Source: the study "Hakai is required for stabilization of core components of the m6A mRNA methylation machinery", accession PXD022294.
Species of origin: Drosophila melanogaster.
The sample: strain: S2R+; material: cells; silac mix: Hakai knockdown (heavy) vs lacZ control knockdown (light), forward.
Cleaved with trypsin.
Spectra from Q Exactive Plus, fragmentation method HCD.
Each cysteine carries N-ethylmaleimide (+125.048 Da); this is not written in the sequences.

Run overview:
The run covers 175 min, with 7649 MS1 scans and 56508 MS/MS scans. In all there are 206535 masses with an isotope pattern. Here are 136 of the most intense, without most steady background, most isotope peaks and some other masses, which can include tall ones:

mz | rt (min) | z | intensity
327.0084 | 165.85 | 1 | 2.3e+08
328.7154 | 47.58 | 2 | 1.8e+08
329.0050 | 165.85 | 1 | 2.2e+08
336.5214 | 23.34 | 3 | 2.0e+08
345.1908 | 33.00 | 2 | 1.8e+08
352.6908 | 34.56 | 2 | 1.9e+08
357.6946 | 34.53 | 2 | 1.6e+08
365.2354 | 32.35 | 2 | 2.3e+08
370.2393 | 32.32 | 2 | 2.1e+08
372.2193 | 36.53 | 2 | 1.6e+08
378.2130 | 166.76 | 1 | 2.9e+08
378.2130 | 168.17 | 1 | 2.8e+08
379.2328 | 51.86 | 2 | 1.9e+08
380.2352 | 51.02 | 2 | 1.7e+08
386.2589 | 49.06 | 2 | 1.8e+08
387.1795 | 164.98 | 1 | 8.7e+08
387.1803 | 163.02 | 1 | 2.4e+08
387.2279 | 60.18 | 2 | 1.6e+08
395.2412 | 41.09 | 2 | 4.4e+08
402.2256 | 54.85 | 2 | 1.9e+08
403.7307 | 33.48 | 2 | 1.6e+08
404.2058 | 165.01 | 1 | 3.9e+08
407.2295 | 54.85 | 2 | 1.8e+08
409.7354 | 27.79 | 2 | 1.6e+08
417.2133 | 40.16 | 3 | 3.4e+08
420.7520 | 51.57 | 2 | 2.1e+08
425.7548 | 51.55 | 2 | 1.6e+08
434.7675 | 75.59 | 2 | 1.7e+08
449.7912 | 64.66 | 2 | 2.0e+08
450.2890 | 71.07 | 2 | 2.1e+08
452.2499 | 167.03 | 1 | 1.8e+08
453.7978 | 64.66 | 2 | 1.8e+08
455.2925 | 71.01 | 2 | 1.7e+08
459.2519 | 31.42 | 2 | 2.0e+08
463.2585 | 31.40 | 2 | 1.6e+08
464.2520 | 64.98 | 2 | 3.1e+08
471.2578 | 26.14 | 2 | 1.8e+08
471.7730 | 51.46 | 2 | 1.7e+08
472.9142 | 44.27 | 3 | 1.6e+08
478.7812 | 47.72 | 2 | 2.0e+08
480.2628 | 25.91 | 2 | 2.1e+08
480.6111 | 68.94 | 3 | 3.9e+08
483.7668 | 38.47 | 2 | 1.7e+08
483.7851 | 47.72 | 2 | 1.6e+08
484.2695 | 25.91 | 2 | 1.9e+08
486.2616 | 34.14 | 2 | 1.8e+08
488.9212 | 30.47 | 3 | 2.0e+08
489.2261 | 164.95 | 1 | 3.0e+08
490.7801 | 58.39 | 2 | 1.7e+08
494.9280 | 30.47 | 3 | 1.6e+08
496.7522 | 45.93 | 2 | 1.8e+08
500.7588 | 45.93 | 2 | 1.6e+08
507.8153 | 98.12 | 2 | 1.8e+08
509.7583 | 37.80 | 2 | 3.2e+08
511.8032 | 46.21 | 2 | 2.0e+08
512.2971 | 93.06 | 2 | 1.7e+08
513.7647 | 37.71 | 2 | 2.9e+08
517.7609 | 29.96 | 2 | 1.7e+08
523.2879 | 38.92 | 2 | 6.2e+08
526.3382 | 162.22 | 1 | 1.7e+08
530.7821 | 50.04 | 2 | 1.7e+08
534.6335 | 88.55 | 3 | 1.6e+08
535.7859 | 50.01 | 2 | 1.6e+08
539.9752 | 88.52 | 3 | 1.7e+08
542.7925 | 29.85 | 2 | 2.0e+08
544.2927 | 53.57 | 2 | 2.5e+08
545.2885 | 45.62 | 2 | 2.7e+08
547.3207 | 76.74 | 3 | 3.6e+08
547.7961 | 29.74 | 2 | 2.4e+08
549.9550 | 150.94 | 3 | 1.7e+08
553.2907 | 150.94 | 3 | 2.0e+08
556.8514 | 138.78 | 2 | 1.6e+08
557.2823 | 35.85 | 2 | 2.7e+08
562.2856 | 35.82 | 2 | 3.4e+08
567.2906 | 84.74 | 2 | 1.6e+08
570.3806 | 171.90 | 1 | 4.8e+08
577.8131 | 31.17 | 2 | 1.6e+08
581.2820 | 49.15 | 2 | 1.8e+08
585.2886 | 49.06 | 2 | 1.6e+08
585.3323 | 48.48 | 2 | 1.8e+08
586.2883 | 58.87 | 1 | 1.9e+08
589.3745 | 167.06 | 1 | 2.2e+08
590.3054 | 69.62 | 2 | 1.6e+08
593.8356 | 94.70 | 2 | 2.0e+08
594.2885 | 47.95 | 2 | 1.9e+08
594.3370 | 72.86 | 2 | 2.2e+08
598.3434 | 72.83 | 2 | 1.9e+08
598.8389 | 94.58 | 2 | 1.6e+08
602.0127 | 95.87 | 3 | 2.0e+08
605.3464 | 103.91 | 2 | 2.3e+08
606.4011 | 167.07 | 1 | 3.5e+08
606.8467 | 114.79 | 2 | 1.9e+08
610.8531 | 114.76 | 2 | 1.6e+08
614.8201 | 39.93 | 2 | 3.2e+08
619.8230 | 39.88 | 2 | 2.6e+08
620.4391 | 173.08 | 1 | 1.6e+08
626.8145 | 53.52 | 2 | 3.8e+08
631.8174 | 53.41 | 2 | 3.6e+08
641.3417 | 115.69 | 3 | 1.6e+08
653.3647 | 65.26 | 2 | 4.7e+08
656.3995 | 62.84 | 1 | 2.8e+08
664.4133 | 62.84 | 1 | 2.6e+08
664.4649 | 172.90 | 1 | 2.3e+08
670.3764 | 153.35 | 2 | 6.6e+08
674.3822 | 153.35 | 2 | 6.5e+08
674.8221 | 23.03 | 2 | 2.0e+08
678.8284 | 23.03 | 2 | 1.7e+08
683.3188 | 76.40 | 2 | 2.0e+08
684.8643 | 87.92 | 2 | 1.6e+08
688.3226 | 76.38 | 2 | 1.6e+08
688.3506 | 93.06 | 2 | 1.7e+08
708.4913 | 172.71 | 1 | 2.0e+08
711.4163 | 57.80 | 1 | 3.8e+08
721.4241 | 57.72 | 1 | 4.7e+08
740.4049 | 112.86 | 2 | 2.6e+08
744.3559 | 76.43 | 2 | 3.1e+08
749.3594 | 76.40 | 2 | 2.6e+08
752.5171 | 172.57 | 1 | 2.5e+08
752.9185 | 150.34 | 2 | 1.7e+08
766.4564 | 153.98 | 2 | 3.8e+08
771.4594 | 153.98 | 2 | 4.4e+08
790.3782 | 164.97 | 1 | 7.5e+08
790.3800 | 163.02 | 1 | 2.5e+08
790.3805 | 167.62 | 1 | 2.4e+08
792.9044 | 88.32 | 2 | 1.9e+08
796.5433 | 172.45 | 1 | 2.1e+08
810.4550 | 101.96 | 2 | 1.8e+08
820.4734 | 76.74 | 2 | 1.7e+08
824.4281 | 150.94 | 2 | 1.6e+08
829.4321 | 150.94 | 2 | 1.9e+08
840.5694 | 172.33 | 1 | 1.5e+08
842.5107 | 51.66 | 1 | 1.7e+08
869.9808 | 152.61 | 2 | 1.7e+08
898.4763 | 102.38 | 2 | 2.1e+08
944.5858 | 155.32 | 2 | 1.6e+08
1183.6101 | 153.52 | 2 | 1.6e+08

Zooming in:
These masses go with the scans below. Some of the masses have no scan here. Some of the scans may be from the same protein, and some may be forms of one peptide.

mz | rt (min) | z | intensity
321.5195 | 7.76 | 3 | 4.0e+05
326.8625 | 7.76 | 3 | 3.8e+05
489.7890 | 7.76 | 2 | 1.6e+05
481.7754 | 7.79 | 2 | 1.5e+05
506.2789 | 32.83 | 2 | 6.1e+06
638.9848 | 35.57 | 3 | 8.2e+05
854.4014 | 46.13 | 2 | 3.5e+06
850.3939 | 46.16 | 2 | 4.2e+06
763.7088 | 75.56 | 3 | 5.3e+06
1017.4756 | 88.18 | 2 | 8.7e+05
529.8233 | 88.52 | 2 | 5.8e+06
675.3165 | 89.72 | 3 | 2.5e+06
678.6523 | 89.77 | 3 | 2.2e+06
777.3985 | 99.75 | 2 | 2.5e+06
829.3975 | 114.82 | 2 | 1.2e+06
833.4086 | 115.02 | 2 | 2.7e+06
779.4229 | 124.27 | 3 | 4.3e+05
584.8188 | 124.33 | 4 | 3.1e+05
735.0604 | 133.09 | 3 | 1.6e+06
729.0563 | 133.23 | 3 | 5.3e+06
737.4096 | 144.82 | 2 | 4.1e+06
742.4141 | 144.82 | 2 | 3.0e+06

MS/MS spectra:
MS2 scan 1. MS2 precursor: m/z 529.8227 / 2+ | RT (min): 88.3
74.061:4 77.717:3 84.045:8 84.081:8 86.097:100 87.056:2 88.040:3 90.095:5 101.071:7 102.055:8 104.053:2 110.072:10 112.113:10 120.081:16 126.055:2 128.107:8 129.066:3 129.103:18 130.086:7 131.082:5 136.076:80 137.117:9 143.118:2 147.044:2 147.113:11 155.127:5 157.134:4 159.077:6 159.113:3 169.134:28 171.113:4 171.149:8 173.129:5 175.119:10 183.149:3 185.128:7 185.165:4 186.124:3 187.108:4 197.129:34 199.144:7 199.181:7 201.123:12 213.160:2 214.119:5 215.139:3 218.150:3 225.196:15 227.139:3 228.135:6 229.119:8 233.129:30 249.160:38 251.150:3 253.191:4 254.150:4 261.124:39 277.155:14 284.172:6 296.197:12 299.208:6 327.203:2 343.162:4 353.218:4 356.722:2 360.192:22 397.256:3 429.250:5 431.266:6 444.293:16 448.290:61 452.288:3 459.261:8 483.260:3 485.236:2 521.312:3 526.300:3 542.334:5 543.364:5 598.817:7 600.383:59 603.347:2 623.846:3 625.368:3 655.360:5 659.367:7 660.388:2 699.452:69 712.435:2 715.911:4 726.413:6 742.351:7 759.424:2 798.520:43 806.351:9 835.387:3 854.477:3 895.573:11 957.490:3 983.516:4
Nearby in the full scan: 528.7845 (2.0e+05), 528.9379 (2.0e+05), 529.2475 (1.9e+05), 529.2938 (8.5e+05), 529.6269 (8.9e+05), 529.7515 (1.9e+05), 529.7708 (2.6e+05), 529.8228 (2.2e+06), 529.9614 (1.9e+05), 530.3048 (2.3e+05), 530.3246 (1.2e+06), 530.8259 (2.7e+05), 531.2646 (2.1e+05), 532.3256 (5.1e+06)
Sequence: YPVVGVGVIR (confidence 99%)
Peak annotations:
m/z 175.119: y1
m/z 444.293: y4
m/z 543.364: y5
m/z 600.383: y6
m/z 699.452: y7
m/z 798.520: y8
m/z 895.573: y9
m/z 448.290: y9++
m/z 261.124: b2
m/z 360.192: b3
m/z 459.261: b4
m/z 233.129: a2
m/z 431.266: a4
m/z 521.312: precursor-NH3++
m/z 169.134: int PV-CO
m/z 171.149: int VV-CO
m/z 185.165: int VI-CO
m/z 197.129: int PV
m/z 199.144: int VV
m/z 213.160: int VI
m/z 214.119: int GVG
m/z 296.197: int PVV
m/z 353.218: int PVVG
m/z 452.288: int PVVGV
m/z 86.097: immonium L/I
m/z 136.076: immonium Y
Looks chimeric with: YLIGGVEQTVELHK [z=3] - y1 147.113, b2 277.155, y2 284.172, y3 397.256, y4 526.300, b6 603.347, y5 625.368, y6 726.413, y7 854.477, y8 983.516

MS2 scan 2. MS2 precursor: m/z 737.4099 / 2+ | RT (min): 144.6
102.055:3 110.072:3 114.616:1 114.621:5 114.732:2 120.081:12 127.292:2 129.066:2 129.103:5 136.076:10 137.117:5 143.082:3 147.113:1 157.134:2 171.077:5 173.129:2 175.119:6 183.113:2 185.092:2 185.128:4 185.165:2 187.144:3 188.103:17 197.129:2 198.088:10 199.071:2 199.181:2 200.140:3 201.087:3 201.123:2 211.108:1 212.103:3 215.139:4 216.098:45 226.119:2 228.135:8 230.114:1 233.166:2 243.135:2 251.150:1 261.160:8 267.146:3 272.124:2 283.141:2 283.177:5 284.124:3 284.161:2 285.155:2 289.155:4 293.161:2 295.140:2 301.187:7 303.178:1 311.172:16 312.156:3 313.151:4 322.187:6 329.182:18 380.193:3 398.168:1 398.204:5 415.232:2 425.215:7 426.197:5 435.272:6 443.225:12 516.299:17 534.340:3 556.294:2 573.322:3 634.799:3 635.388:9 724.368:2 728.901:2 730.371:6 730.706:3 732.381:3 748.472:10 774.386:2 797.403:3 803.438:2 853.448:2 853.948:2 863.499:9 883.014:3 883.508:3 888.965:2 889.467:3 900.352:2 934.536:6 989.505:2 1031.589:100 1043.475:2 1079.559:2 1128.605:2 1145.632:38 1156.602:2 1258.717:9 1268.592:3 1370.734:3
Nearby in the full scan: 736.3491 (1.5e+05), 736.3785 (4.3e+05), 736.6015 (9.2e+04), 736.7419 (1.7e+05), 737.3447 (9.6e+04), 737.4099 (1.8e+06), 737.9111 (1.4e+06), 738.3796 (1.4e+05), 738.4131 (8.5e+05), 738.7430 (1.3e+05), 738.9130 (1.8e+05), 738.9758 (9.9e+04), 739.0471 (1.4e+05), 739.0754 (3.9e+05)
Sequence: NTLNPADITVLFR (confidence 99%)
Peak annotations:
m/z 175.119: y1
m/z 322.187: y2
m/z 435.272: y3
m/z 534.340: y4
m/z 635.388: y5
m/z 748.472: y6
m/z 863.499: y7
m/z 934.536: y8
m/z 1031.589: y9
m/z 516.299: y9++
m/z 1145.632: y10
m/z 573.322: y10++
m/z 1258.717: y11
m/z 216.098: b2
m/z 329.182: b3
m/z 443.225: b4
m/z 1128.605: y10-NH3
m/z 198.088: b2-H2O
m/z 199.071: b2-NH3
m/z 311.172: b3-H2O
m/z 312.156: b3-NH3
m/z 425.215: b4-H2O
m/z 426.197: b4-NH3
m/z 188.103: a2
m/z 301.187: a3
m/z 415.232: a4
m/z 728.901: precursor-NH3++
m/z 173.129: int TV-CO
m/z 183.113: int TV-H2O
m/z 187.144: int TL-CO
m/z 197.129: int TL-H2O
m/z 200.140: int LN-CO
m/z 201.123: int TV
m/z 212.103: int NP
m/z 215.139: int TL
m/z 228.135: int LN
m/z 233.166: int LF-CO
m/z 261.160: int LF
m/z 283.141: int NPA
m/z 284.124: int PAD
m/z 398.168: int NPAD
m/z 120.081: immonium F

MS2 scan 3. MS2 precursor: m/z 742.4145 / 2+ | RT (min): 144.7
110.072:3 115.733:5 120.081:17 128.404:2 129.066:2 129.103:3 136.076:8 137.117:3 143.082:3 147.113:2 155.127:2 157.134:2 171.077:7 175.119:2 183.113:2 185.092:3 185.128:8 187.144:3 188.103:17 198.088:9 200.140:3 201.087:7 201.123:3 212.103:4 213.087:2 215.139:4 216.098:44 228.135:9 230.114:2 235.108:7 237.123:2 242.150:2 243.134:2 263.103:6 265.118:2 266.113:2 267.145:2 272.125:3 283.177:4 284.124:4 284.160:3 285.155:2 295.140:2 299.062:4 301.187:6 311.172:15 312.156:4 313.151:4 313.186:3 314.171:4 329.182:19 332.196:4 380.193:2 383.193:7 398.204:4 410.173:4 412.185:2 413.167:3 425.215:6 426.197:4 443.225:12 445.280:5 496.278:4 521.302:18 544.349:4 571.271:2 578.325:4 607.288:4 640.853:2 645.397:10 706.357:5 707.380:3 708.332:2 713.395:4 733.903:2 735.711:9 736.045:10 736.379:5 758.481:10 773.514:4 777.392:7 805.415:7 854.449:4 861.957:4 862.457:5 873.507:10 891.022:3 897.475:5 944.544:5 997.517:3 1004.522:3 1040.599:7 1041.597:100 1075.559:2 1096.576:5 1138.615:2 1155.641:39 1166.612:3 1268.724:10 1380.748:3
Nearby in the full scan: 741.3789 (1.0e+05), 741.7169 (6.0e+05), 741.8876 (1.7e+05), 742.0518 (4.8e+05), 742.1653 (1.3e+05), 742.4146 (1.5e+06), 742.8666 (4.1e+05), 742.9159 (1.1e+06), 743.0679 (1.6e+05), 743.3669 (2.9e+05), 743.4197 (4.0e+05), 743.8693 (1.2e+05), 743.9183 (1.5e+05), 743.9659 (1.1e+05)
Compared with scan 2, the neutral mass is about 10.01 Da heavier. Recurring here: that scan's b2, b3 and b4. Moved by the same mass: scan 2's y1 to 185.128, y2 to 332.196, y3 to 445.280, y4 to 544.349, y5 to 645.397.
Sequence: NTLNPADITVLFR[Label:13C(6)15N(4)] (confidence 99%)
Peak annotations:
m/z 185.128: y1
m/z 332.196: y2
m/z 445.280: y3
m/z 544.349: y4
m/z 645.397: y5
m/z 758.481: y6
m/z 873.507: y7
m/z 944.544: y8
m/z 1041.597: y9
m/z 521.302: y9++
m/z 1155.641: y10
m/z 578.325: y10++
m/z 1268.724: y11
m/z 216.098: b2
m/z 329.182: b3
m/z 443.225: b4
m/z 1138.615: y10-NH3
m/z 198.088: b2-H2O
m/z 311.172: b3-H2O
m/z 312.156: b3-NH3
m/z 425.215: b4-H2O
m/z 426.197: b4-NH3
m/z 708.332: b7-H2O
m/z 188.103: a2
m/z 301.187: a3
m/z 733.903: precursor-NH3++
m/z 183.113: int TV-H2O
m/z 187.144: int TL-CO
m/z 200.140: int LN-CO
m/z 201.123: int TV
m/z 212.103: int NP
m/z 215.139: int TL
m/z 228.135: int LN
m/z 284.124: int PAD
m/z 120.081: immonium F

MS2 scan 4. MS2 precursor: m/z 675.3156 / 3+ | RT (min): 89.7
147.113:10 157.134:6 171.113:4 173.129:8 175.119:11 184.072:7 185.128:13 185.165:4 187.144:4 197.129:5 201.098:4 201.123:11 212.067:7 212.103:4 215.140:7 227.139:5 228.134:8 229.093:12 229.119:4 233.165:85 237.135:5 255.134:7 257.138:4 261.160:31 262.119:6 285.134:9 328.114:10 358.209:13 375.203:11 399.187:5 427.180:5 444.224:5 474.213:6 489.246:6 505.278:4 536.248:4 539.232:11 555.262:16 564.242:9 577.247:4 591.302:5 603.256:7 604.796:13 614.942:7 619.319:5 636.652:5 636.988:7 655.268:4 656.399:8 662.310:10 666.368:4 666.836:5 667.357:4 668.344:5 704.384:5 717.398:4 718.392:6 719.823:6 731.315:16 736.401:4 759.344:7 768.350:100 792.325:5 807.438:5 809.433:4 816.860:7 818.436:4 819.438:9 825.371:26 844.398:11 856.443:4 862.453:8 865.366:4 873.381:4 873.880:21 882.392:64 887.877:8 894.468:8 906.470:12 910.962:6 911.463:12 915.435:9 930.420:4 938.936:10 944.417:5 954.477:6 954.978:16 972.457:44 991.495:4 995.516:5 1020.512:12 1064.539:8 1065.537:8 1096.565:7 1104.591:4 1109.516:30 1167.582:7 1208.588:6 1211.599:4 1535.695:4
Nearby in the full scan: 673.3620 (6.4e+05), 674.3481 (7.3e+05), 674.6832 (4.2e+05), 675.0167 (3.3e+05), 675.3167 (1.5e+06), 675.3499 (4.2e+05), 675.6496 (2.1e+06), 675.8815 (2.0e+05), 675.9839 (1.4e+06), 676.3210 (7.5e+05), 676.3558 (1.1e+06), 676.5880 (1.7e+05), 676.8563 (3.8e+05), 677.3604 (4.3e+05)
Sequence: FLNNPDDVHGAIQECAR (confidence 99%)
Peak annotations:
m/z 175.119: y1
m/z 474.213: y3
m/z 603.256: y4
m/z 731.315: y5
m/z 844.398: y6
m/z 972.457: y8
m/z 1208.588: y10
m/z 604.796: y10++
m/z 662.310: y11++
m/z 719.823: y12++
m/z 1535.695: y13
m/z 768.350: y13++
m/z 825.371: y14++
m/z 882.392: y15++
m/z 938.936: y16++
m/z 261.160: b2
m/z 375.203: b3
m/z 489.246: b4
m/z 759.344: y13-H2O++
m/z 816.860: y14-NH3++
m/z 873.381: y15-H2O++
m/z 873.880: y15-NH3++
m/z 930.420: y16-NH3++
m/z 233.165: a2
m/z 157.134: int AI-CO
m/z 185.128: int AI
m/z 201.098: int NN-CO
m/z 212.103: int NP
m/z 228.134: int LN
m/z 229.093: int NN
m/z 237.135: int VH
m/z 328.114: int PDD
m/z 427.180: int PDDV
m/z 564.242: int PDDVH

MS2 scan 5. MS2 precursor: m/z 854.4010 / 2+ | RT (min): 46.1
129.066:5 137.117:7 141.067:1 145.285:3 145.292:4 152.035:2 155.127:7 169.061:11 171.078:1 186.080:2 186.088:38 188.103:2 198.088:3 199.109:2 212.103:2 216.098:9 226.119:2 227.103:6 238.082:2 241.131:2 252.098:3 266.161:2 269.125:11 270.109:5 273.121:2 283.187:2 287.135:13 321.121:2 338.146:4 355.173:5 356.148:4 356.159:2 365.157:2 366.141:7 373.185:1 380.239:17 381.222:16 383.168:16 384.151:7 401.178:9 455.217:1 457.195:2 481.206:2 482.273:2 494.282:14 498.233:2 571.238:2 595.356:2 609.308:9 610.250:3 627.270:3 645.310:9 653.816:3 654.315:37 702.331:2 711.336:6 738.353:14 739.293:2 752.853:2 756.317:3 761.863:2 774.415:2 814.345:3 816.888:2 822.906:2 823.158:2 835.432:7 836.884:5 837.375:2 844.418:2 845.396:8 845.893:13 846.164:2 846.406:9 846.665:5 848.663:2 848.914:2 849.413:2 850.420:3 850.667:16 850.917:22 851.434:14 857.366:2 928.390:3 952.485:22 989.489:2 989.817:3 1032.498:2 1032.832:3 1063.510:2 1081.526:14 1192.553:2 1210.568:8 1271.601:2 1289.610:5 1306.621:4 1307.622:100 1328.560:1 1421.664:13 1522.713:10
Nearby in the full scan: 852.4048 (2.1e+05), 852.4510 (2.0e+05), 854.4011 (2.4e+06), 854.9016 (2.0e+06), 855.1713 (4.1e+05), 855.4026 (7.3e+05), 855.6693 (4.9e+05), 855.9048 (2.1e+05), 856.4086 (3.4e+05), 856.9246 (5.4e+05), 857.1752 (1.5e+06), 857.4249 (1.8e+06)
Sequence: GQTNPEETLEDNPQK[Label:13C(6)15N(2)] (confidence 99%)
Peak annotations:
m/z 155.127: y1
m/z 283.187: y2
m/z 380.239: y3
m/z 494.282: y4
m/z 609.308: y5
m/z 738.353: y6
m/z 851.434: y7
m/z 952.485: y8
m/z 1081.526: y9
m/z 1210.568: y10
m/z 1307.622: y11
m/z 654.315: y11++
m/z 1421.664: y12
m/z 711.336: y12++
m/z 1522.713: y13
m/z 761.863: y13++
m/z 186.088: b2
m/z 287.135: b3
m/z 401.178: b4
m/z 498.233: b5
m/z 627.270: b6
m/z 756.317: b7
m/z 857.366: b8
m/z 1328.560: b12
m/z 137.117: y1-H2O
m/z 266.161: y2-NH3
m/z 1063.510: y9-H2O
m/z 1192.553: y10-H2O
m/z 1289.610: y11-H2O
m/z 645.310: y11-H2O++
m/z 702.331: y12-H2O++
m/z 752.853: y13-H2O++
m/z 816.888: y14-H2O++
m/z 169.061: b2-NH3
m/z 269.125: b3-H2O
m/z 270.109: b3-NH3
m/z 383.168: b4-H2O
m/z 384.151: b4-NH3
m/z 481.206: b5-NH3
m/z 610.250: b6-NH3
m/z 739.293: b7-NH3
m/z 373.185: a4
m/z 845.396: precursor-H2O++
m/z 845.893: precursor-NH3++
m/z 188.103: int TN-CO
m/z 198.088: int TN-H2O
m/z 199.109: int PE-CO
m/z 212.103: int NP
m/z 216.098: int TN
m/z 226.119: int PQ
m/z 227.103: int PE
m/z 356.148: int PEE
m/z 457.195: int PEET

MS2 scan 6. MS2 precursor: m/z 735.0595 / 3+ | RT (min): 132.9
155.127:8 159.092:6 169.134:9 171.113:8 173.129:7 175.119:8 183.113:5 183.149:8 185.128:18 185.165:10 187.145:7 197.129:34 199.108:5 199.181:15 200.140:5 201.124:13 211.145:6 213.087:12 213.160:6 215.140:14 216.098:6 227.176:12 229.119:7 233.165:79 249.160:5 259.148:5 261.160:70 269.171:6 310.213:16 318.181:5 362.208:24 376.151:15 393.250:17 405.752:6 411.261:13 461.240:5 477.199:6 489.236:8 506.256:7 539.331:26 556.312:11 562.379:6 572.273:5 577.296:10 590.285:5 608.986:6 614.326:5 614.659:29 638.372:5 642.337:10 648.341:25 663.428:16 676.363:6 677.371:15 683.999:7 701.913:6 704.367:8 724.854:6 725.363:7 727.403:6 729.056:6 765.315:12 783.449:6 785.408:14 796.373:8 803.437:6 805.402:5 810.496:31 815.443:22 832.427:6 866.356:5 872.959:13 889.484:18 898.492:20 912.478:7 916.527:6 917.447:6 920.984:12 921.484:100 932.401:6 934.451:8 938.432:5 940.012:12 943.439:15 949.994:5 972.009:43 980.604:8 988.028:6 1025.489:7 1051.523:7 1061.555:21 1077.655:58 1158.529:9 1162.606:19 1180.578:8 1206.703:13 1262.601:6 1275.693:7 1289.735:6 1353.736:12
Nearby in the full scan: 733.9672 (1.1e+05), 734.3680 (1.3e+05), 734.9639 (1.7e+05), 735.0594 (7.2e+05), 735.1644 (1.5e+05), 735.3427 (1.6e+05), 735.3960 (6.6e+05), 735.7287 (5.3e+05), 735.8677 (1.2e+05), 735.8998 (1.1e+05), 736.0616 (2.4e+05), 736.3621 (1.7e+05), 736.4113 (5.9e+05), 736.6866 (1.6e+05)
Sequence: FLTPDYIM[Oxidation]EPGIFTQLK[Label:13C(6)15N(2)]R[Label:13C(6)15N(4)] (confidence 99%)
Peak annotations:
m/z 185.128: y1
m/z 562.379: y4
m/z 663.428: y5
m/z 810.496: y6
m/z 405.752: y6++
m/z 980.604: y8
m/z 1077.655: y9
m/z 539.331: y9++
m/z 1206.703: y10
m/z 1353.736: y11
m/z 677.371: y11++
m/z 815.443: y13++
m/z 872.959: y14++
m/z 921.484: y15++
m/z 614.659: y15+++
m/z 972.009: y16++
m/z 648.341: y16+++
m/z 261.160: b2
m/z 362.208: b3
m/z 1289.735: y11-CH4SO
m/z 783.449: y13-CH4SO++
m/z 889.484: y15-CH4SO++
m/z 912.478: y15-H2O++
m/z 940.012: y16-CH4SO++
m/z 832.427: b7-H2O
m/z 233.165: a2
m/z 729.056: precursor-H2O+++
m/z 171.113: int GI
m/z 187.145: int LT-CO
m/z 197.129: int LT-H2O
m/z 199.108: int TP
m/z 213.087: int PD
m/z 215.140: int LT
m/z 318.181: int GIF
m/z 376.151: int PDY
m/z 477.199: int TPDY
m/z 489.236: int PDYI
m/z 765.315: int PDYIM[Oxidation]E

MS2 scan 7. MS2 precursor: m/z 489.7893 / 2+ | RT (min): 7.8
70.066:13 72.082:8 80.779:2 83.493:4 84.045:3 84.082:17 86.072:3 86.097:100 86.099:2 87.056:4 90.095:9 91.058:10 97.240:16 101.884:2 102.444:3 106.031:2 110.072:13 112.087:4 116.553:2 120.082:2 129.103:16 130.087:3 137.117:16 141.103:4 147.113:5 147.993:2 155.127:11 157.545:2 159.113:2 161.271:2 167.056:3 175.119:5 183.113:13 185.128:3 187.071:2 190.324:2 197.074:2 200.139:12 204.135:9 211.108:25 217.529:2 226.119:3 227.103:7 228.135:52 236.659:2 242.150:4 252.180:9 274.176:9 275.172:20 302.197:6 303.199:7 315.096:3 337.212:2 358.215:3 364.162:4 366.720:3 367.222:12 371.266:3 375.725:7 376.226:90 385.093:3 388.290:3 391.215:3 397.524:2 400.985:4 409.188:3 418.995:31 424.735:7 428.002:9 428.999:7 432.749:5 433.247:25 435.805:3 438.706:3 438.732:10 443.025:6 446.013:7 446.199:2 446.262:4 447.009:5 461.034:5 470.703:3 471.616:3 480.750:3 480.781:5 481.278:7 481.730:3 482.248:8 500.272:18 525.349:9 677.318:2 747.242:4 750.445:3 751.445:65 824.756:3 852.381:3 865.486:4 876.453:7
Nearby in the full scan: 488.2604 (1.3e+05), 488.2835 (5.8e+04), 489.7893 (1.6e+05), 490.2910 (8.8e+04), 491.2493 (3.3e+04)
Sequence: INPEHK[Label:13C(6)15N(2)]PK[Label:13C(6)15N(2)] (confidence 99%)
Peak annotations:
m/z 155.127: y1
m/z 252.180: y2
m/z 388.290: y3
m/z 525.349: y4
m/z 751.445: y6
m/z 376.226: y6++
m/z 865.486: y7
m/z 433.247: y7++
m/z 228.135: b2
m/z 137.117: y1-H2O
m/z 371.266: y3-NH3
m/z 367.222: y6-H2O++
m/z 424.735: y7-NH3++
m/z 211.108: b2-NH3
m/z 200.139: a2
m/z 480.781: precursor-H2O++
m/z 481.278: precursor-NH3++
m/z 227.103: int PE
m/z 274.176: int HK[Label:13C(6)15N(2)]
m/z 364.162: int PEH
m/z 500.272: int PEHK[Label:13C(6)15N(2)]
m/z 70.066: immonium P
m/z 84.045: immonium E-H2O
m/z 86.097: immonium L/I
m/z 87.056: immonium N
m/z 110.072: immonium H

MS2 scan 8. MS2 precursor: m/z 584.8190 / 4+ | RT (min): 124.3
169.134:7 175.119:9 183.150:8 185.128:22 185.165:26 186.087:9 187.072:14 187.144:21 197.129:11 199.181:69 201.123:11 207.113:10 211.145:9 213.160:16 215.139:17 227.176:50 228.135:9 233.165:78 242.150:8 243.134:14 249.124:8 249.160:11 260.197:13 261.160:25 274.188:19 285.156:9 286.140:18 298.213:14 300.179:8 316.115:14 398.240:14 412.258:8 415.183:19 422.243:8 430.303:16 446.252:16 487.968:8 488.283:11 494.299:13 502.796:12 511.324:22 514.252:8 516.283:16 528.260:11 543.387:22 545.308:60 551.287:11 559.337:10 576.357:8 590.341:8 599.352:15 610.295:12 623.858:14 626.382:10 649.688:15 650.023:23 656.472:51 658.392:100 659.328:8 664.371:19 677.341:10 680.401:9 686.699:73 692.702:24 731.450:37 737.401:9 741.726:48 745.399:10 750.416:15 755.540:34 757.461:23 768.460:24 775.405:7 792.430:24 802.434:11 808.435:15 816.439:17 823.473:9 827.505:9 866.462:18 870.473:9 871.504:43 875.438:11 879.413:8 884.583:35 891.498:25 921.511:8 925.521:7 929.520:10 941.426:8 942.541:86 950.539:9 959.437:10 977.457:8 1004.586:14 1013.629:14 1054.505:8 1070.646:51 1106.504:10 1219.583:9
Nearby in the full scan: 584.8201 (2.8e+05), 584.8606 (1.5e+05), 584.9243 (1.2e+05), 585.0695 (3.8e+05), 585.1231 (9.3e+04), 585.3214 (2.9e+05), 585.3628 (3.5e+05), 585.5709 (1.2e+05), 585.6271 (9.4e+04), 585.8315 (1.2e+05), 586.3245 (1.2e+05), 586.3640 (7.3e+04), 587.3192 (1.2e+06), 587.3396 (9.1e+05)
Sequence: LFESKQDELEILVQLEM[Oxidation]KK (confidence 99%)
Peak annotations:
m/z 422.243: y3
m/z 551.287: y4
m/z 664.371: y5
m/z 792.430: y6
m/z 891.498: y7
m/z 446.252: y7++
m/z 1004.586: y8
m/z 502.796: y8++
m/z 559.337: y9++
m/z 623.858: y10++
m/z 680.401: y11++
m/z 802.434: y13++
m/z 866.462: y14++
m/z 649.688: y16+++
m/z 692.702: y17+++
m/z 741.726: y18+++
m/z 261.160: b2
m/z 977.457: b8
m/z 1219.583: b10
m/z 610.295: b10++
m/z 775.405: y6-NH3
m/z 827.505: y7-CH4SO
m/z 921.511: y15-H2O++
m/z 233.165: a2
m/z 650.023: y16+++ 13C

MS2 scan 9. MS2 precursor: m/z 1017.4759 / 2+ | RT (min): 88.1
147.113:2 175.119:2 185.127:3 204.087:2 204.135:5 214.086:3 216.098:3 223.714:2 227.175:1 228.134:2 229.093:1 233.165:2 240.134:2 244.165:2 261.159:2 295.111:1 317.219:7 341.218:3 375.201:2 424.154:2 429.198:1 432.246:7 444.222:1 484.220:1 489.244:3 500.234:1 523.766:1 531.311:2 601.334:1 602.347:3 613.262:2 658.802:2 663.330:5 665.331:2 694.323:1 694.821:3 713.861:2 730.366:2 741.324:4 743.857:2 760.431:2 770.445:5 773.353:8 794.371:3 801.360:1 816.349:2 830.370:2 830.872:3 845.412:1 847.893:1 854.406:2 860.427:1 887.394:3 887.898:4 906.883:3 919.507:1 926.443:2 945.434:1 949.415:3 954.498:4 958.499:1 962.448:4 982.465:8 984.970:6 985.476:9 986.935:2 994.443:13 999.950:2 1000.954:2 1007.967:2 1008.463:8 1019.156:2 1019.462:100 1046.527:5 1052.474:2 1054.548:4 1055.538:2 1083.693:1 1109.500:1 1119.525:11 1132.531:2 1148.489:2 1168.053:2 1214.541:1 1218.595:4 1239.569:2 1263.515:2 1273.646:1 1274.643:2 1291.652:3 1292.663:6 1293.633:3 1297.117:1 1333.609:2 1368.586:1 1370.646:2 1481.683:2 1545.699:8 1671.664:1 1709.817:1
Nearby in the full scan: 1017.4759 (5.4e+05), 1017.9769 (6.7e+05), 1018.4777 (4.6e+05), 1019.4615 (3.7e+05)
Relative to scan 4, this peptide measures about 10.01 Da heavier. Shared peaks include that scan's b2, b3 and b4. Moved by the same mass: that scan's y1 to 185.127, y3 to 484.220, y4 to 613.262, y5 to 741.324, y6 to 854.406.
Sequence: FLNNPDDVHGAIQECAR[Label:13C(6)15N(4)] (confidence 99%)
Peak annotations:
m/z 185.127: y1
m/z 484.220: y3
m/z 613.262: y4
m/z 741.324: y5
m/z 854.406: y6
m/z 982.465: y8
m/z 1119.525: y9
m/z 1218.595: y10
m/z 1333.609: y11
m/z 1545.699: y13
m/z 773.353: y13++
m/z 830.370: y14++
m/z 887.394: y15++
m/z 261.159: b2
m/z 375.201: b3
m/z 489.244: b4
m/z 816.349: b7
m/z 1052.474: b9
m/z 1109.500: b10
m/z 1293.633: b12
m/z 658.802: y11-NH3++
m/z 233.165: a2
m/z 1008.463: precursor-H2O++
m/z 830.872: y14++ 13C
m/z 887.898: y15++ 13C

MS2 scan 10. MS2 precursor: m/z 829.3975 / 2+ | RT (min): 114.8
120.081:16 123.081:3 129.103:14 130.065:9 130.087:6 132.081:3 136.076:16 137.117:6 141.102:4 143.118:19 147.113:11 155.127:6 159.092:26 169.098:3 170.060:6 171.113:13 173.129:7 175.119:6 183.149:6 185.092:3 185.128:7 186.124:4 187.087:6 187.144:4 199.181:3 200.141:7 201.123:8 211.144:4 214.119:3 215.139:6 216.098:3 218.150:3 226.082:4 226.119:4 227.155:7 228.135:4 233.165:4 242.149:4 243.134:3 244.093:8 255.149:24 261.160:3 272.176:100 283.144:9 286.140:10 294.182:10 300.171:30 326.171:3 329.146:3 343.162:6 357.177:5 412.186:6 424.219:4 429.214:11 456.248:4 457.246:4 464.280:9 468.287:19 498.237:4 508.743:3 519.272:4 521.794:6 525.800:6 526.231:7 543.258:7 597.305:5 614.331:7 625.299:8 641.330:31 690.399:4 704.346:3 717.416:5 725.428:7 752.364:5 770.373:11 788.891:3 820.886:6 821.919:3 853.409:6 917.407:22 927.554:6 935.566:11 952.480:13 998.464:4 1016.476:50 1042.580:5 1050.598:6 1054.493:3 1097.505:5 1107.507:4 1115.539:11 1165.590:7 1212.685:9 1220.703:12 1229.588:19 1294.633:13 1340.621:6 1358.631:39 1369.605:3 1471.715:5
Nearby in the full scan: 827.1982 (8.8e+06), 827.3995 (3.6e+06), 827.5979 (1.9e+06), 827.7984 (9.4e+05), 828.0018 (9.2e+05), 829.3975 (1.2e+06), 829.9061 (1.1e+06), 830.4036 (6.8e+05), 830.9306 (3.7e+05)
Sequence: WIENVVM[Oxidation]EPSYFK (confidence 90%)
Peak annotations:
m/z 147.113: y1
m/z 294.182: y2
m/z 457.246: y3
m/z 641.330: y5
m/z 770.373: y6
m/z 917.407: y7
m/z 1016.476: y8
m/z 508.743: y8++
m/z 1115.539: y9
m/z 1229.588: y10
m/z 1358.631: y11
m/z 1471.715: y12
m/z 300.171: b2
m/z 429.214: b3
m/z 543.258: b4
m/z 129.103: y1-H2O
m/z 130.087: y1-NH3
m/z 752.364: y6-H2O
m/z 853.409: y7-CH4SO
m/z 952.480: y8-CH4SO
m/z 998.464: y8-H2O
m/z 1165.590: y10-CH4SO
m/z 1294.633: y11-CH4SO
m/z 1340.621: y11-H2O
m/z 526.231: b4-NH3
m/z 625.299: b5-NH3
m/z 1097.505: b9-NH3
m/z 272.176: a2
m/z 820.886: precursor-NH3++
m/z 185.092: int PS
m/z 186.124: int NV-CO
m/z 214.119: int NV
m/z 215.139: int IE-CO
m/z 216.098: int EN-CO
m/z 226.082: int EN-H2O
m/z 243.134: int IE
m/z 244.093: int EN
m/z 343.162: int ENV
m/z 357.177: int IEN
m/z 456.248: int IENV
m/z 120.081: immonium F
m/z 136.076: immonium Y
m/z 159.092: immonium W

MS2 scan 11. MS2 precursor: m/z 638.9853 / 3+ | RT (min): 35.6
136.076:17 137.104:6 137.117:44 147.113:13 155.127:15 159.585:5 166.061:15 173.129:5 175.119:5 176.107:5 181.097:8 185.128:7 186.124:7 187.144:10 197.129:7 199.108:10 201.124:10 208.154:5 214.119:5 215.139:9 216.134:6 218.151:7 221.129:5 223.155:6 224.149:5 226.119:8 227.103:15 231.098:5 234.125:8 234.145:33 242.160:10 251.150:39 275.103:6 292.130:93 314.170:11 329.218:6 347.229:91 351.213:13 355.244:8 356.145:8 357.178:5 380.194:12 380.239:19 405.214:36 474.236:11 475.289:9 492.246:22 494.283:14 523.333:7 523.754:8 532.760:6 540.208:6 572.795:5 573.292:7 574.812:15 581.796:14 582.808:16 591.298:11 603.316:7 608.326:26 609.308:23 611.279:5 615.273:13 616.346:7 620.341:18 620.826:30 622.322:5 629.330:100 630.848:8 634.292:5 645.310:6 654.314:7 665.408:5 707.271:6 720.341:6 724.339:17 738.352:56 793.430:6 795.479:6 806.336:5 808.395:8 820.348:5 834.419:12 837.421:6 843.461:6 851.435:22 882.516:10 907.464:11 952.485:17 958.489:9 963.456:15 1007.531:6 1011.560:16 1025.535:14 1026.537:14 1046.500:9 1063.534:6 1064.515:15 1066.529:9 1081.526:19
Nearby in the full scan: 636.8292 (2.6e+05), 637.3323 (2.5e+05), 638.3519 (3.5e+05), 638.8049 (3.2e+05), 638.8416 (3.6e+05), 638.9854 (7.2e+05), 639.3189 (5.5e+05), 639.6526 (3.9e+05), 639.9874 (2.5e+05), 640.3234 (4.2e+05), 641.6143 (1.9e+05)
Against scan 5, this peptide measures about 207.15 Da heavier. Shared peaks include scan 5's y1, y3, y5, y6, y7, y8, y9 and y11++. Shifted by that mass: scan 5's b3 to 494.283 (b5 here), b4 to 608.326 (b6 here), b6 to 834.419 (b8 here), b7 to 963.456 (b9 here), b8 to 1064.515 (b10 here).
Sequence: AK[Label:13C(6)15N(2)]GQTNPEETLEDNPQK[Label:13C(6)15N(2)] (confidence 99%)
Peak annotations:
m/z 155.127: y1
m/z 380.239: y3
m/z 609.308: y5
m/z 738.352: y6
m/z 851.435: y7
m/z 952.485: y8
m/z 1081.526: y9
m/z 654.314: y11++
m/z 208.154: b2
m/z 494.283: b5
m/z 608.326: b6
m/z 834.419: b8
m/z 963.456: b9
m/z 1064.515: b10
m/z 532.760: b10++
m/z 137.117: y1-H2O
m/z 720.341: y6-H2O
m/z 591.298: b6-NH3
m/z 1046.500: b10-H2O
m/z 523.754: b10-H2O++
m/z 645.310: b12-NH3++
m/z 356.145: int PEE

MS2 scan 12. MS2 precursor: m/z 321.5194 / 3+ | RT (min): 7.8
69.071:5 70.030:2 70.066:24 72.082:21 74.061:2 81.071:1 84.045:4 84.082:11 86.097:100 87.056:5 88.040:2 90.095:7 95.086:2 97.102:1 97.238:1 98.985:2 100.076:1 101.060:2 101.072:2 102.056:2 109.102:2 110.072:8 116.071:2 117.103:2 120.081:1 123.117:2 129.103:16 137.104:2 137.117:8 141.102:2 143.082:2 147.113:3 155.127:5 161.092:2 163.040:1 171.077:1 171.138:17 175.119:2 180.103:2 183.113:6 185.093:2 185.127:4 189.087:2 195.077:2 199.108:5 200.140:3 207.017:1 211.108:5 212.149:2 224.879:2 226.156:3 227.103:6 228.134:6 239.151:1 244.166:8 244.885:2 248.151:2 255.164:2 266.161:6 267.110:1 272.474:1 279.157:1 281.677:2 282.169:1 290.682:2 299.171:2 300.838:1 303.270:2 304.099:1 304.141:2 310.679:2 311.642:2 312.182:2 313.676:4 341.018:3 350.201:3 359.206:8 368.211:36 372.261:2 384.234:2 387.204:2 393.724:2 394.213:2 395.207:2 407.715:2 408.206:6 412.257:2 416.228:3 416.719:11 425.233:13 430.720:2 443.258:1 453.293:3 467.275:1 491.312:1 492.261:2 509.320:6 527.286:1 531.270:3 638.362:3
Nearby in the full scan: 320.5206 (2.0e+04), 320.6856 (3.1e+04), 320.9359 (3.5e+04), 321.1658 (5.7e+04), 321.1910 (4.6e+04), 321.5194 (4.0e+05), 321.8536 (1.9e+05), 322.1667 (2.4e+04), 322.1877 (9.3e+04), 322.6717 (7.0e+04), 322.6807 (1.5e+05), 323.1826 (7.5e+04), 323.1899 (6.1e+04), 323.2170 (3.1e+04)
Relative to scan 7, this peptide measures about 16.03 Da lighter. Shared peaks include that scan's b2. Moved by the same mass, divided by the ion's charge: scan 7's y3 to 372.261, y4 to 509.320, y6++ to 368.211, y7++ to 425.233.
Sequence: INPEHKPK (confidence 99%)
Peak annotations:
m/z 147.113: y1
m/z 74.061: y1++
m/z 244.166: y2
m/z 372.261: y3
m/z 509.320: y4
m/z 255.164: y4++
m/z 638.362: y5
m/z 368.211: y6++
m/z 425.233: y7++
m/z 228.134: b2
m/z 129.103: y1-H2O
m/z 226.156: y2-H2O
m/z 491.312: y4-H2O
m/z 310.679: y5-H2O++
m/z 359.206: y6-H2O++
m/z 416.228: y7-H2O++
m/z 416.719: y7-NH3++
m/z 211.108: b2-NH3
m/z 200.140: a2
m/z 199.108: int PE-CO
m/z 227.103: int PE
m/z 266.161: int HK
m/z 267.110: int EH
m/z 395.207: int EHK
m/z 492.261: int PEHK
m/z 70.066: immonium P
m/z 84.045: immonium E-H2O
m/z 84.082: immonium K-NH3
m/z 86.097: immonium L/I
m/z 87.056: immonium N
m/z 102.056: immonium E
m/z 110.072: immonium H

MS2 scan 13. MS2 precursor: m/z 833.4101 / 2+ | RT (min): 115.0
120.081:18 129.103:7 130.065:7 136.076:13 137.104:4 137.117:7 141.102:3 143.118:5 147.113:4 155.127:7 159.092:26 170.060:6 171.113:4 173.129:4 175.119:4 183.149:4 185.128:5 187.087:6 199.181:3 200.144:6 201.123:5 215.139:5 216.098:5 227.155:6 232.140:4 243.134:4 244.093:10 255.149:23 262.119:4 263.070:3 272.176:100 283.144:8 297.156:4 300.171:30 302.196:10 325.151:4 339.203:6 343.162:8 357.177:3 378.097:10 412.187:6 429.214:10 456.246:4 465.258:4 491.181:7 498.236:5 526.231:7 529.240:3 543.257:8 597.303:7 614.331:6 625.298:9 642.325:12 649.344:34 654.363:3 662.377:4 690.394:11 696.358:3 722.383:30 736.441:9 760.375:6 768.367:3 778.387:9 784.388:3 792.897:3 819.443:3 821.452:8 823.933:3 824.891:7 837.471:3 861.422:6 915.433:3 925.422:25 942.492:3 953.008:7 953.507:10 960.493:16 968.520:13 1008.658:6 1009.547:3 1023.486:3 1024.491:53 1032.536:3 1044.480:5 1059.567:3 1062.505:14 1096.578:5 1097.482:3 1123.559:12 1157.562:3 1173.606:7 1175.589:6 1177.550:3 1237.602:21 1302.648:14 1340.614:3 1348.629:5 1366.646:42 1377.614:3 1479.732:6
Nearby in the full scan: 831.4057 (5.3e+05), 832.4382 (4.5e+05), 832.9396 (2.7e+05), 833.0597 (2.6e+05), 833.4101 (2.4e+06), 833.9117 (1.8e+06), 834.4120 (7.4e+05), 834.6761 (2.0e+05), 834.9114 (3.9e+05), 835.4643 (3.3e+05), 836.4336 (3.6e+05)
Against scan 10, the neutral mass is about 8.03 Da heavier. Shared peaks include scan 10's b2, b3 and b4. Shifted by that mass: scan 10's y5 to 649.344, y6 to 778.387, y7 to 925.422, y8 to 1024.491, y9 to 1123.559.
Sequence: WIENVVM[Oxidation]EPSYFK[Label:13C(6)15N(2)] (confidence 99%)
Peak annotations:
m/z 155.127: y1
m/z 302.196: y2
m/z 465.258: y3
m/z 649.344: y5
m/z 778.387: y6
m/z 925.422: y7
m/z 1024.491: y8
m/z 1123.559: y9
m/z 1237.602: y10
m/z 1366.646: y11
m/z 1479.732: y12
m/z 300.171: b2
m/z 429.214: b3
m/z 543.257: b4
m/z 642.325: b5
m/z 137.117: y1-H2O
m/z 760.375: y6-H2O
m/z 861.422: y7-CH4SO
m/z 960.493: y8-CH4SO
m/z 1059.567: y9-CH4SO
m/z 1173.606: y10-CH4SO
m/z 1302.648: y11-CH4SO
m/z 1348.629: y11-H2O
m/z 526.231: b4-NH3
m/z 625.298: b5-NH3
m/z 272.176: a2
m/z 614.331: a5
m/z 824.891: precursor-NH3++
m/z 215.139: int IE-CO
m/z 216.098: int EN-CO
m/z 243.134: int IE
m/z 244.093: int EN
m/z 325.151: int ENV-H2O
m/z 343.162: int ENV
m/z 357.177: int IEN
m/z 456.246: int IENV
m/z 120.081: immonium F
m/z 136.076: immonium Y
m/z 159.092: immonium W

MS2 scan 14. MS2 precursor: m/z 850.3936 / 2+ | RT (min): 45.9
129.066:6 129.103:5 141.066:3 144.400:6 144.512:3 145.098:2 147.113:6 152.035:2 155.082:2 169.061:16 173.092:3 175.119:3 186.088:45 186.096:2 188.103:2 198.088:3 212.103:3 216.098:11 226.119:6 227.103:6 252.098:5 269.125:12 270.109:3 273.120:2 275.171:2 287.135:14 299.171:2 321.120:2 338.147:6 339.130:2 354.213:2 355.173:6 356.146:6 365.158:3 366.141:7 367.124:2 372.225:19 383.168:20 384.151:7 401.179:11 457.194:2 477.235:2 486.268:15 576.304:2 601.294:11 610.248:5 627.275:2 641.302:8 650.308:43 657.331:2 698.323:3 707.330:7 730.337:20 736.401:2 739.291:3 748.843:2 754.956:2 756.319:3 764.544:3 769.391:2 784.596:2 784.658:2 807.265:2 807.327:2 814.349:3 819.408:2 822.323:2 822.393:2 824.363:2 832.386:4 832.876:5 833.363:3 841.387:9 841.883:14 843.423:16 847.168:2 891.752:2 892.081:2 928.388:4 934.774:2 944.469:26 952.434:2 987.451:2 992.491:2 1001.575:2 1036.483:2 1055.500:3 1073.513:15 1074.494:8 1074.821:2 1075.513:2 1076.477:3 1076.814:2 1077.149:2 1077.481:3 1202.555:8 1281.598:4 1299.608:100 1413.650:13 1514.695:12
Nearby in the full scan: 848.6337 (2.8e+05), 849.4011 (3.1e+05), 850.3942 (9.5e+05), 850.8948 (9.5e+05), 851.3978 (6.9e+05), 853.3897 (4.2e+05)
Compared with scan 5, this peptide measures about 8.01 Da lighter. The peaks in common include scan 5's b2, b3, b4, b6 and b7. Moved by the same mass: scan 5's y1 to 147.113, y2 to 275.171, y3 to 372.225, y4 to 486.268, y5 to 601.294.
Sequence: GQTNPEETLEDNPQK (confidence 99%)
Peak annotations:
m/z 147.113: y1
m/z 275.171: y2
m/z 372.225: y3
m/z 486.268: y4
m/z 601.294: y5
m/z 730.337: y6
m/z 843.423: y7
m/z 944.469: y8
m/z 1073.513: y9
m/z 1202.555: y10
m/z 1299.608: y11
m/z 650.308: y11++
m/z 1413.650: y12
m/z 707.330: y12++
m/z 1514.695: y13
m/z 186.088: b2
m/z 287.135: b3
m/z 401.179: b4
m/z 627.275: b6
m/z 756.319: b7
m/z 129.103: y1-H2O
m/z 354.213: y3-H2O
m/z 1055.500: y9-H2O
m/z 1281.598: y11-H2O
m/z 641.302: y11-H2O++
m/z 698.323: y12-H2O++
m/z 748.843: y13-H2O++
m/z 169.061: b2-NH3
m/z 269.125: b3-H2O
m/z 270.109: b3-NH3
m/z 383.168: b4-H2O
m/z 384.151: b4-NH3
m/z 610.248: b6-NH3
m/z 739.291: b7-NH3
m/z 952.434: b9-H2O
m/z 841.387: precursor-H2O++
m/z 841.883: precursor-NH3++
m/z 188.103: int TN-CO
m/z 198.088: int TN-H2O
m/z 212.103: int NP
m/z 216.098: int TN
m/z 226.119: int PQ
m/z 227.103: int PE
m/z 356.146: int PEE
m/z 457.194: int PEET

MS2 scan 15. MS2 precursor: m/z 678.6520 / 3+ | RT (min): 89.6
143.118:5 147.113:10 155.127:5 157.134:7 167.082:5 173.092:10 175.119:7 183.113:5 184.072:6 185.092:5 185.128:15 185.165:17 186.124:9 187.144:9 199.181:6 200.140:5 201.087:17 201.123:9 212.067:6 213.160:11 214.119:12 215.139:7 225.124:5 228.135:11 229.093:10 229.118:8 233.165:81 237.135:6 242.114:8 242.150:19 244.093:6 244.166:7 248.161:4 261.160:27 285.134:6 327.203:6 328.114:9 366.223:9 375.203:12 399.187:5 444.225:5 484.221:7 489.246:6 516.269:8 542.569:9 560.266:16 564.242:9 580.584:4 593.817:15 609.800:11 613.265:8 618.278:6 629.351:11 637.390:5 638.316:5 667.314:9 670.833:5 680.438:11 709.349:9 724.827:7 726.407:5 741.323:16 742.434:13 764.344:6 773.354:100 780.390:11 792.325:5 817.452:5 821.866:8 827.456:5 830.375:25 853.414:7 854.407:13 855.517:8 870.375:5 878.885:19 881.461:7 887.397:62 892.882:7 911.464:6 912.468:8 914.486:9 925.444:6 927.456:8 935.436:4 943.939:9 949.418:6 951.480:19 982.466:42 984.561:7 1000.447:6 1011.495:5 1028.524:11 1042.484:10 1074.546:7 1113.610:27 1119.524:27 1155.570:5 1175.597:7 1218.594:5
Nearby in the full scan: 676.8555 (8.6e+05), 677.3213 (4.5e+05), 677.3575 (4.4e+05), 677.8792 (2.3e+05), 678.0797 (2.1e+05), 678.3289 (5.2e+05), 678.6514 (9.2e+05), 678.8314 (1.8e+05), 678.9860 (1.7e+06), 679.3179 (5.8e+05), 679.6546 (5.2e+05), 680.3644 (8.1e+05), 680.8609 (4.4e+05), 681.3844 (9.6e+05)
Same neutral mass as scan 9, at another charge, but 2 min later. Recurring here: that scan's y5, y6, y8, y9, y10, y13++, y14++ and y15++.
Sequence: FLNNPDDVHGAIQECAR[Label:13C(6)15N(4)] (confidence 99%)
Peak annotations:
m/z 185.128: y1
m/z 484.221: y3
m/z 613.265: y4
m/z 741.323: y5
m/z 854.407: y6
m/z 925.444: y7
m/z 982.466: y8
m/z 1119.524: y9
m/z 560.266: y9++
m/z 1218.594: y10
m/z 609.800: y10++
m/z 667.314: y11++
m/z 724.827: y12++
m/z 773.354: y13++
m/z 830.375: y14++
m/z 887.397: y15++
m/z 943.939: y16++
m/z 261.160: b2
m/z 375.203: b3
m/z 489.246: b4
m/z 764.344: y13-H2O++
m/z 821.866: y14-NH3++
m/z 878.885: y15-NH3++
m/z 638.316: b12-H2O++
m/z 233.165: a2
m/z 200.140: int LN-CO
m/z 228.135: int LN
m/z 229.093: int NN
m/z 237.135: int VH
m/z 242.150: int IQ
m/z 328.114: int PDD
m/z 564.242: int PDDVH

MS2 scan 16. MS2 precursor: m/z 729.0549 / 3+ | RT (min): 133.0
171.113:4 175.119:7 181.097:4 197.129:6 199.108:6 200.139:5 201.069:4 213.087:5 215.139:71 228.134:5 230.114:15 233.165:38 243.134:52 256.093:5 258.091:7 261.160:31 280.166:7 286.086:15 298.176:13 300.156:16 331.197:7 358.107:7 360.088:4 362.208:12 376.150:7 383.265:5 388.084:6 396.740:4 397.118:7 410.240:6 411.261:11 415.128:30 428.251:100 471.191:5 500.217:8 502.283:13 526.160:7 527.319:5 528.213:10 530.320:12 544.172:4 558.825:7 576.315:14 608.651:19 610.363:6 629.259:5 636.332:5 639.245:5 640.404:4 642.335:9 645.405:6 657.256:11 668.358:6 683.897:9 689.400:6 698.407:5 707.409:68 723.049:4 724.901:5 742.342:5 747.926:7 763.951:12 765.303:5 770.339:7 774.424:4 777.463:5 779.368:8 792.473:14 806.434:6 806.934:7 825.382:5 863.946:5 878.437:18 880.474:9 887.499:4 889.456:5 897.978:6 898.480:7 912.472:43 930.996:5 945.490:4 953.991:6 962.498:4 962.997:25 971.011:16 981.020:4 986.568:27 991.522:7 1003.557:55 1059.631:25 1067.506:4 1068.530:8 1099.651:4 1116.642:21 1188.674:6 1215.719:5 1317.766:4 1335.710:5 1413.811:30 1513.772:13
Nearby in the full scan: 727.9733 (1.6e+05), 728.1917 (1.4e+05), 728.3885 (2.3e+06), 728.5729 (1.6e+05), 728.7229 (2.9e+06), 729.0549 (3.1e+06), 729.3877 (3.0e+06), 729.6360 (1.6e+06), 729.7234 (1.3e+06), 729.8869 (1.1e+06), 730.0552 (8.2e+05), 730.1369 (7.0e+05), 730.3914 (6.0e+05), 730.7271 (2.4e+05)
Relative to scan 6, the neutral mass is about 18.01 Da lighter. The peaks in common include that scan's b2 and b3. Shifted by that mass, divided by the ion's charge: scan 6's y5 to 645.405, y6 to 792.473, y6++ to 396.740, y9 to 1059.631, y9++ to 530.320.
Sequence: FLTPDYIM[Oxidation]EPGIFTQLKR (confidence 99%)
Peak annotations:
m/z 175.119: y1
m/z 645.405: y5
m/z 792.473: y6
m/z 396.740: y6++
m/z 1059.631: y9
m/z 530.320: y9++
m/z 1188.674: y10
m/z 1335.710: y11
m/z 668.358: y11++
m/z 724.901: y12++
m/z 806.434: y13++
m/z 863.946: y14++
m/z 912.472: y15++
m/z 608.651: y15+++
m/z 962.997: y16++
m/z 642.335: y16+++
m/z 261.160: b2
m/z 362.208: b3
m/z 200.139: y3-NH3++
m/z 880.474: y15-CH4SO++
m/z 930.996: y16-CH4SO++
m/z 953.991: y16-H2O++
m/z 233.165: a2
m/z 723.049: precursor-H2O+++
m/z 376.150: int PDY
m/z 806.934: y13++ 13C
Looks chimeric with: LEGCELPTVLPEHLVPPSK [z=3] - b2 243.134, b3 300.156, y3 331.197, y4 428.251, y5 527.319, b4 528.213, y6 640.404, b5 657.256, b6 770.339, y7 777.463, y9 1003.557, b9 1067.506, y10 1116.642, y13 1413.811

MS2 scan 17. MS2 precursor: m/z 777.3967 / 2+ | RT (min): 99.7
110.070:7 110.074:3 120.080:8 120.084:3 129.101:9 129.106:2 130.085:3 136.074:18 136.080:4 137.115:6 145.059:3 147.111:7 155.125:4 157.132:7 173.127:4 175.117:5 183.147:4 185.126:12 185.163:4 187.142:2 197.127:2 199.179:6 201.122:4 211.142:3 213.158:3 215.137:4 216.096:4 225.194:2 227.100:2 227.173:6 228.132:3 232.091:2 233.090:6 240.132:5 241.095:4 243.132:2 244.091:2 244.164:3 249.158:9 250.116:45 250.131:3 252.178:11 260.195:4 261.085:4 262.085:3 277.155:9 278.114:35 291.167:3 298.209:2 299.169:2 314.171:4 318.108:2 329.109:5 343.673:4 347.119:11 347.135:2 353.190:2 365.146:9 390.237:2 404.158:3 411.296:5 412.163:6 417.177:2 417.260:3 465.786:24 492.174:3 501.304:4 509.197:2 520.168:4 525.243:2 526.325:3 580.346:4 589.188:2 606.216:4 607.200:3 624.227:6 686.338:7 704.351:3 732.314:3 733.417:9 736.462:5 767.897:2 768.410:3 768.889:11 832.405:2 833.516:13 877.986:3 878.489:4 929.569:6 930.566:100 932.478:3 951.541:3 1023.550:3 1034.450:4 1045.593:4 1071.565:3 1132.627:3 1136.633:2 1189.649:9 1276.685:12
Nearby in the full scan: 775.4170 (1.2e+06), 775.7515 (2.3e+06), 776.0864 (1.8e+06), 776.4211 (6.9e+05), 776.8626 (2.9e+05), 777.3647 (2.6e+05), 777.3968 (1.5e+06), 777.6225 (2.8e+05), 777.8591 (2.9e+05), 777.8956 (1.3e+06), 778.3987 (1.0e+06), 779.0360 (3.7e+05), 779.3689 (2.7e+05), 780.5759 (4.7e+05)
Sequence: NYSGSDPPPIDLIR[Label:13C(6)15N(4)] (confidence 99%)
Peak annotations:
m/z 185.126: y1
m/z 298.209: y2
m/z 411.296: y3
m/z 526.325: y4
m/z 736.462: y6
m/z 833.516: y7
m/z 417.260: y7++
m/z 930.566: y8
m/z 465.786: y8++
m/z 1045.593: y9
m/z 1132.627: y10
m/z 1189.649: y11
m/z 1276.685: y12
m/z 278.114: b2
m/z 365.146: b3
m/z 509.197: b5
m/z 624.227: b6
m/z 261.085: b2-NH3
m/z 347.135: b3-H2O
m/z 404.158: b4-H2O
m/z 492.174: b5-NH3
m/z 606.216: b6-H2O
m/z 607.200: b6-NH3
m/z 250.116: a2
m/z 768.889: precursor-NH3++
m/z 145.059: int SG
m/z 183.147: int PI-CO
m/z 199.179: int LI-CO
m/z 211.142: int PI
m/z 227.173: int LI
m/z 232.091: int SGS
m/z 347.119: int SGSD
m/z 136.074: immonium Y

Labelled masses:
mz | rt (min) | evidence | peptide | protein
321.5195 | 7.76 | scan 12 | INPEHKPK | TH1
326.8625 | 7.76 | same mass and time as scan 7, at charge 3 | INPEHK[Label:13C(6)15N(2)]PK[Label:13C(6)15N(2)] | TH1
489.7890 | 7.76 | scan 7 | INPEHK[Label:13C(6)15N(2)]PK[Label:13C(6)15N(2)] | TH1
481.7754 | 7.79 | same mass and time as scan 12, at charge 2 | INPEHKPK | TH1
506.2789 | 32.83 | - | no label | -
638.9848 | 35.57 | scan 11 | AK[Label:13C(6)15N(2)]GQTNPEETLEDNPQK[Label:13C(6)15N(2)] | TH1
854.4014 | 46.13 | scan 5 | GQTNPEETLEDNPQK[Label:13C(6)15N(2)] | TH1
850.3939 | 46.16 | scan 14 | GQTNPEETLEDNPQK | TH1
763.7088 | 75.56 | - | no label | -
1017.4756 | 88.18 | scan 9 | FLNNPDDVHGAIQECAR[Label:13C(6)15N(4)] | TH1
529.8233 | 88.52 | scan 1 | YPVVGVGVIR | TH1
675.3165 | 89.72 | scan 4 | FLNNPDDVHGAIQECAR | TH1
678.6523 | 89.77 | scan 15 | FLNNPDDVHGAIQECAR[Label:13C(6)15N(4)] | TH1
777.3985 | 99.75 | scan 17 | NYSGSDPPPIDLIR[Label:13C(6)15N(4)] | TH1
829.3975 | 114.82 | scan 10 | WIENVVM[Oxidation]EPSYFK | TH1
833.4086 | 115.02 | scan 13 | WIENVVM[Oxidation]EPSYFK[Label:13C(6)15N(2)] | TH1
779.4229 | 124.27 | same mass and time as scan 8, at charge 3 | LFESKQDELEILVQLEM[Oxidation]KK | TH1
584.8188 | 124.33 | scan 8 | LFESKQDELEILVQLEM[Oxidation]KK | TH1
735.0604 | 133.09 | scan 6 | FLTPDYIM[Oxidation]EPGIFTQLK[Label:13C(6)15N(2)]R[Label:13C(6)15N(4)] | TH1
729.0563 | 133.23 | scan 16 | FLTPDYIM[Oxidation]EPGIFTQLKR | TH1
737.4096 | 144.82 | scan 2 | NTLNPADITVLFR | TH1
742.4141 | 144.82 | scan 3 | NTLNPADITVLFR[Label:13C(6)15N(4)] | TH1

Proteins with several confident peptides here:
- Scans 1, 2, 3, 4, 5, 6, 7, 8, 9, 10, 11, 12, 13, 14, 15, 16 and 17: 10 peptides of Negative elongation factor D (TH1, Q24134). These scans cover residues 14-30, 39-56, 200-216, 290-316, 335-342, 409-431 and 465-483 of its 578 residues.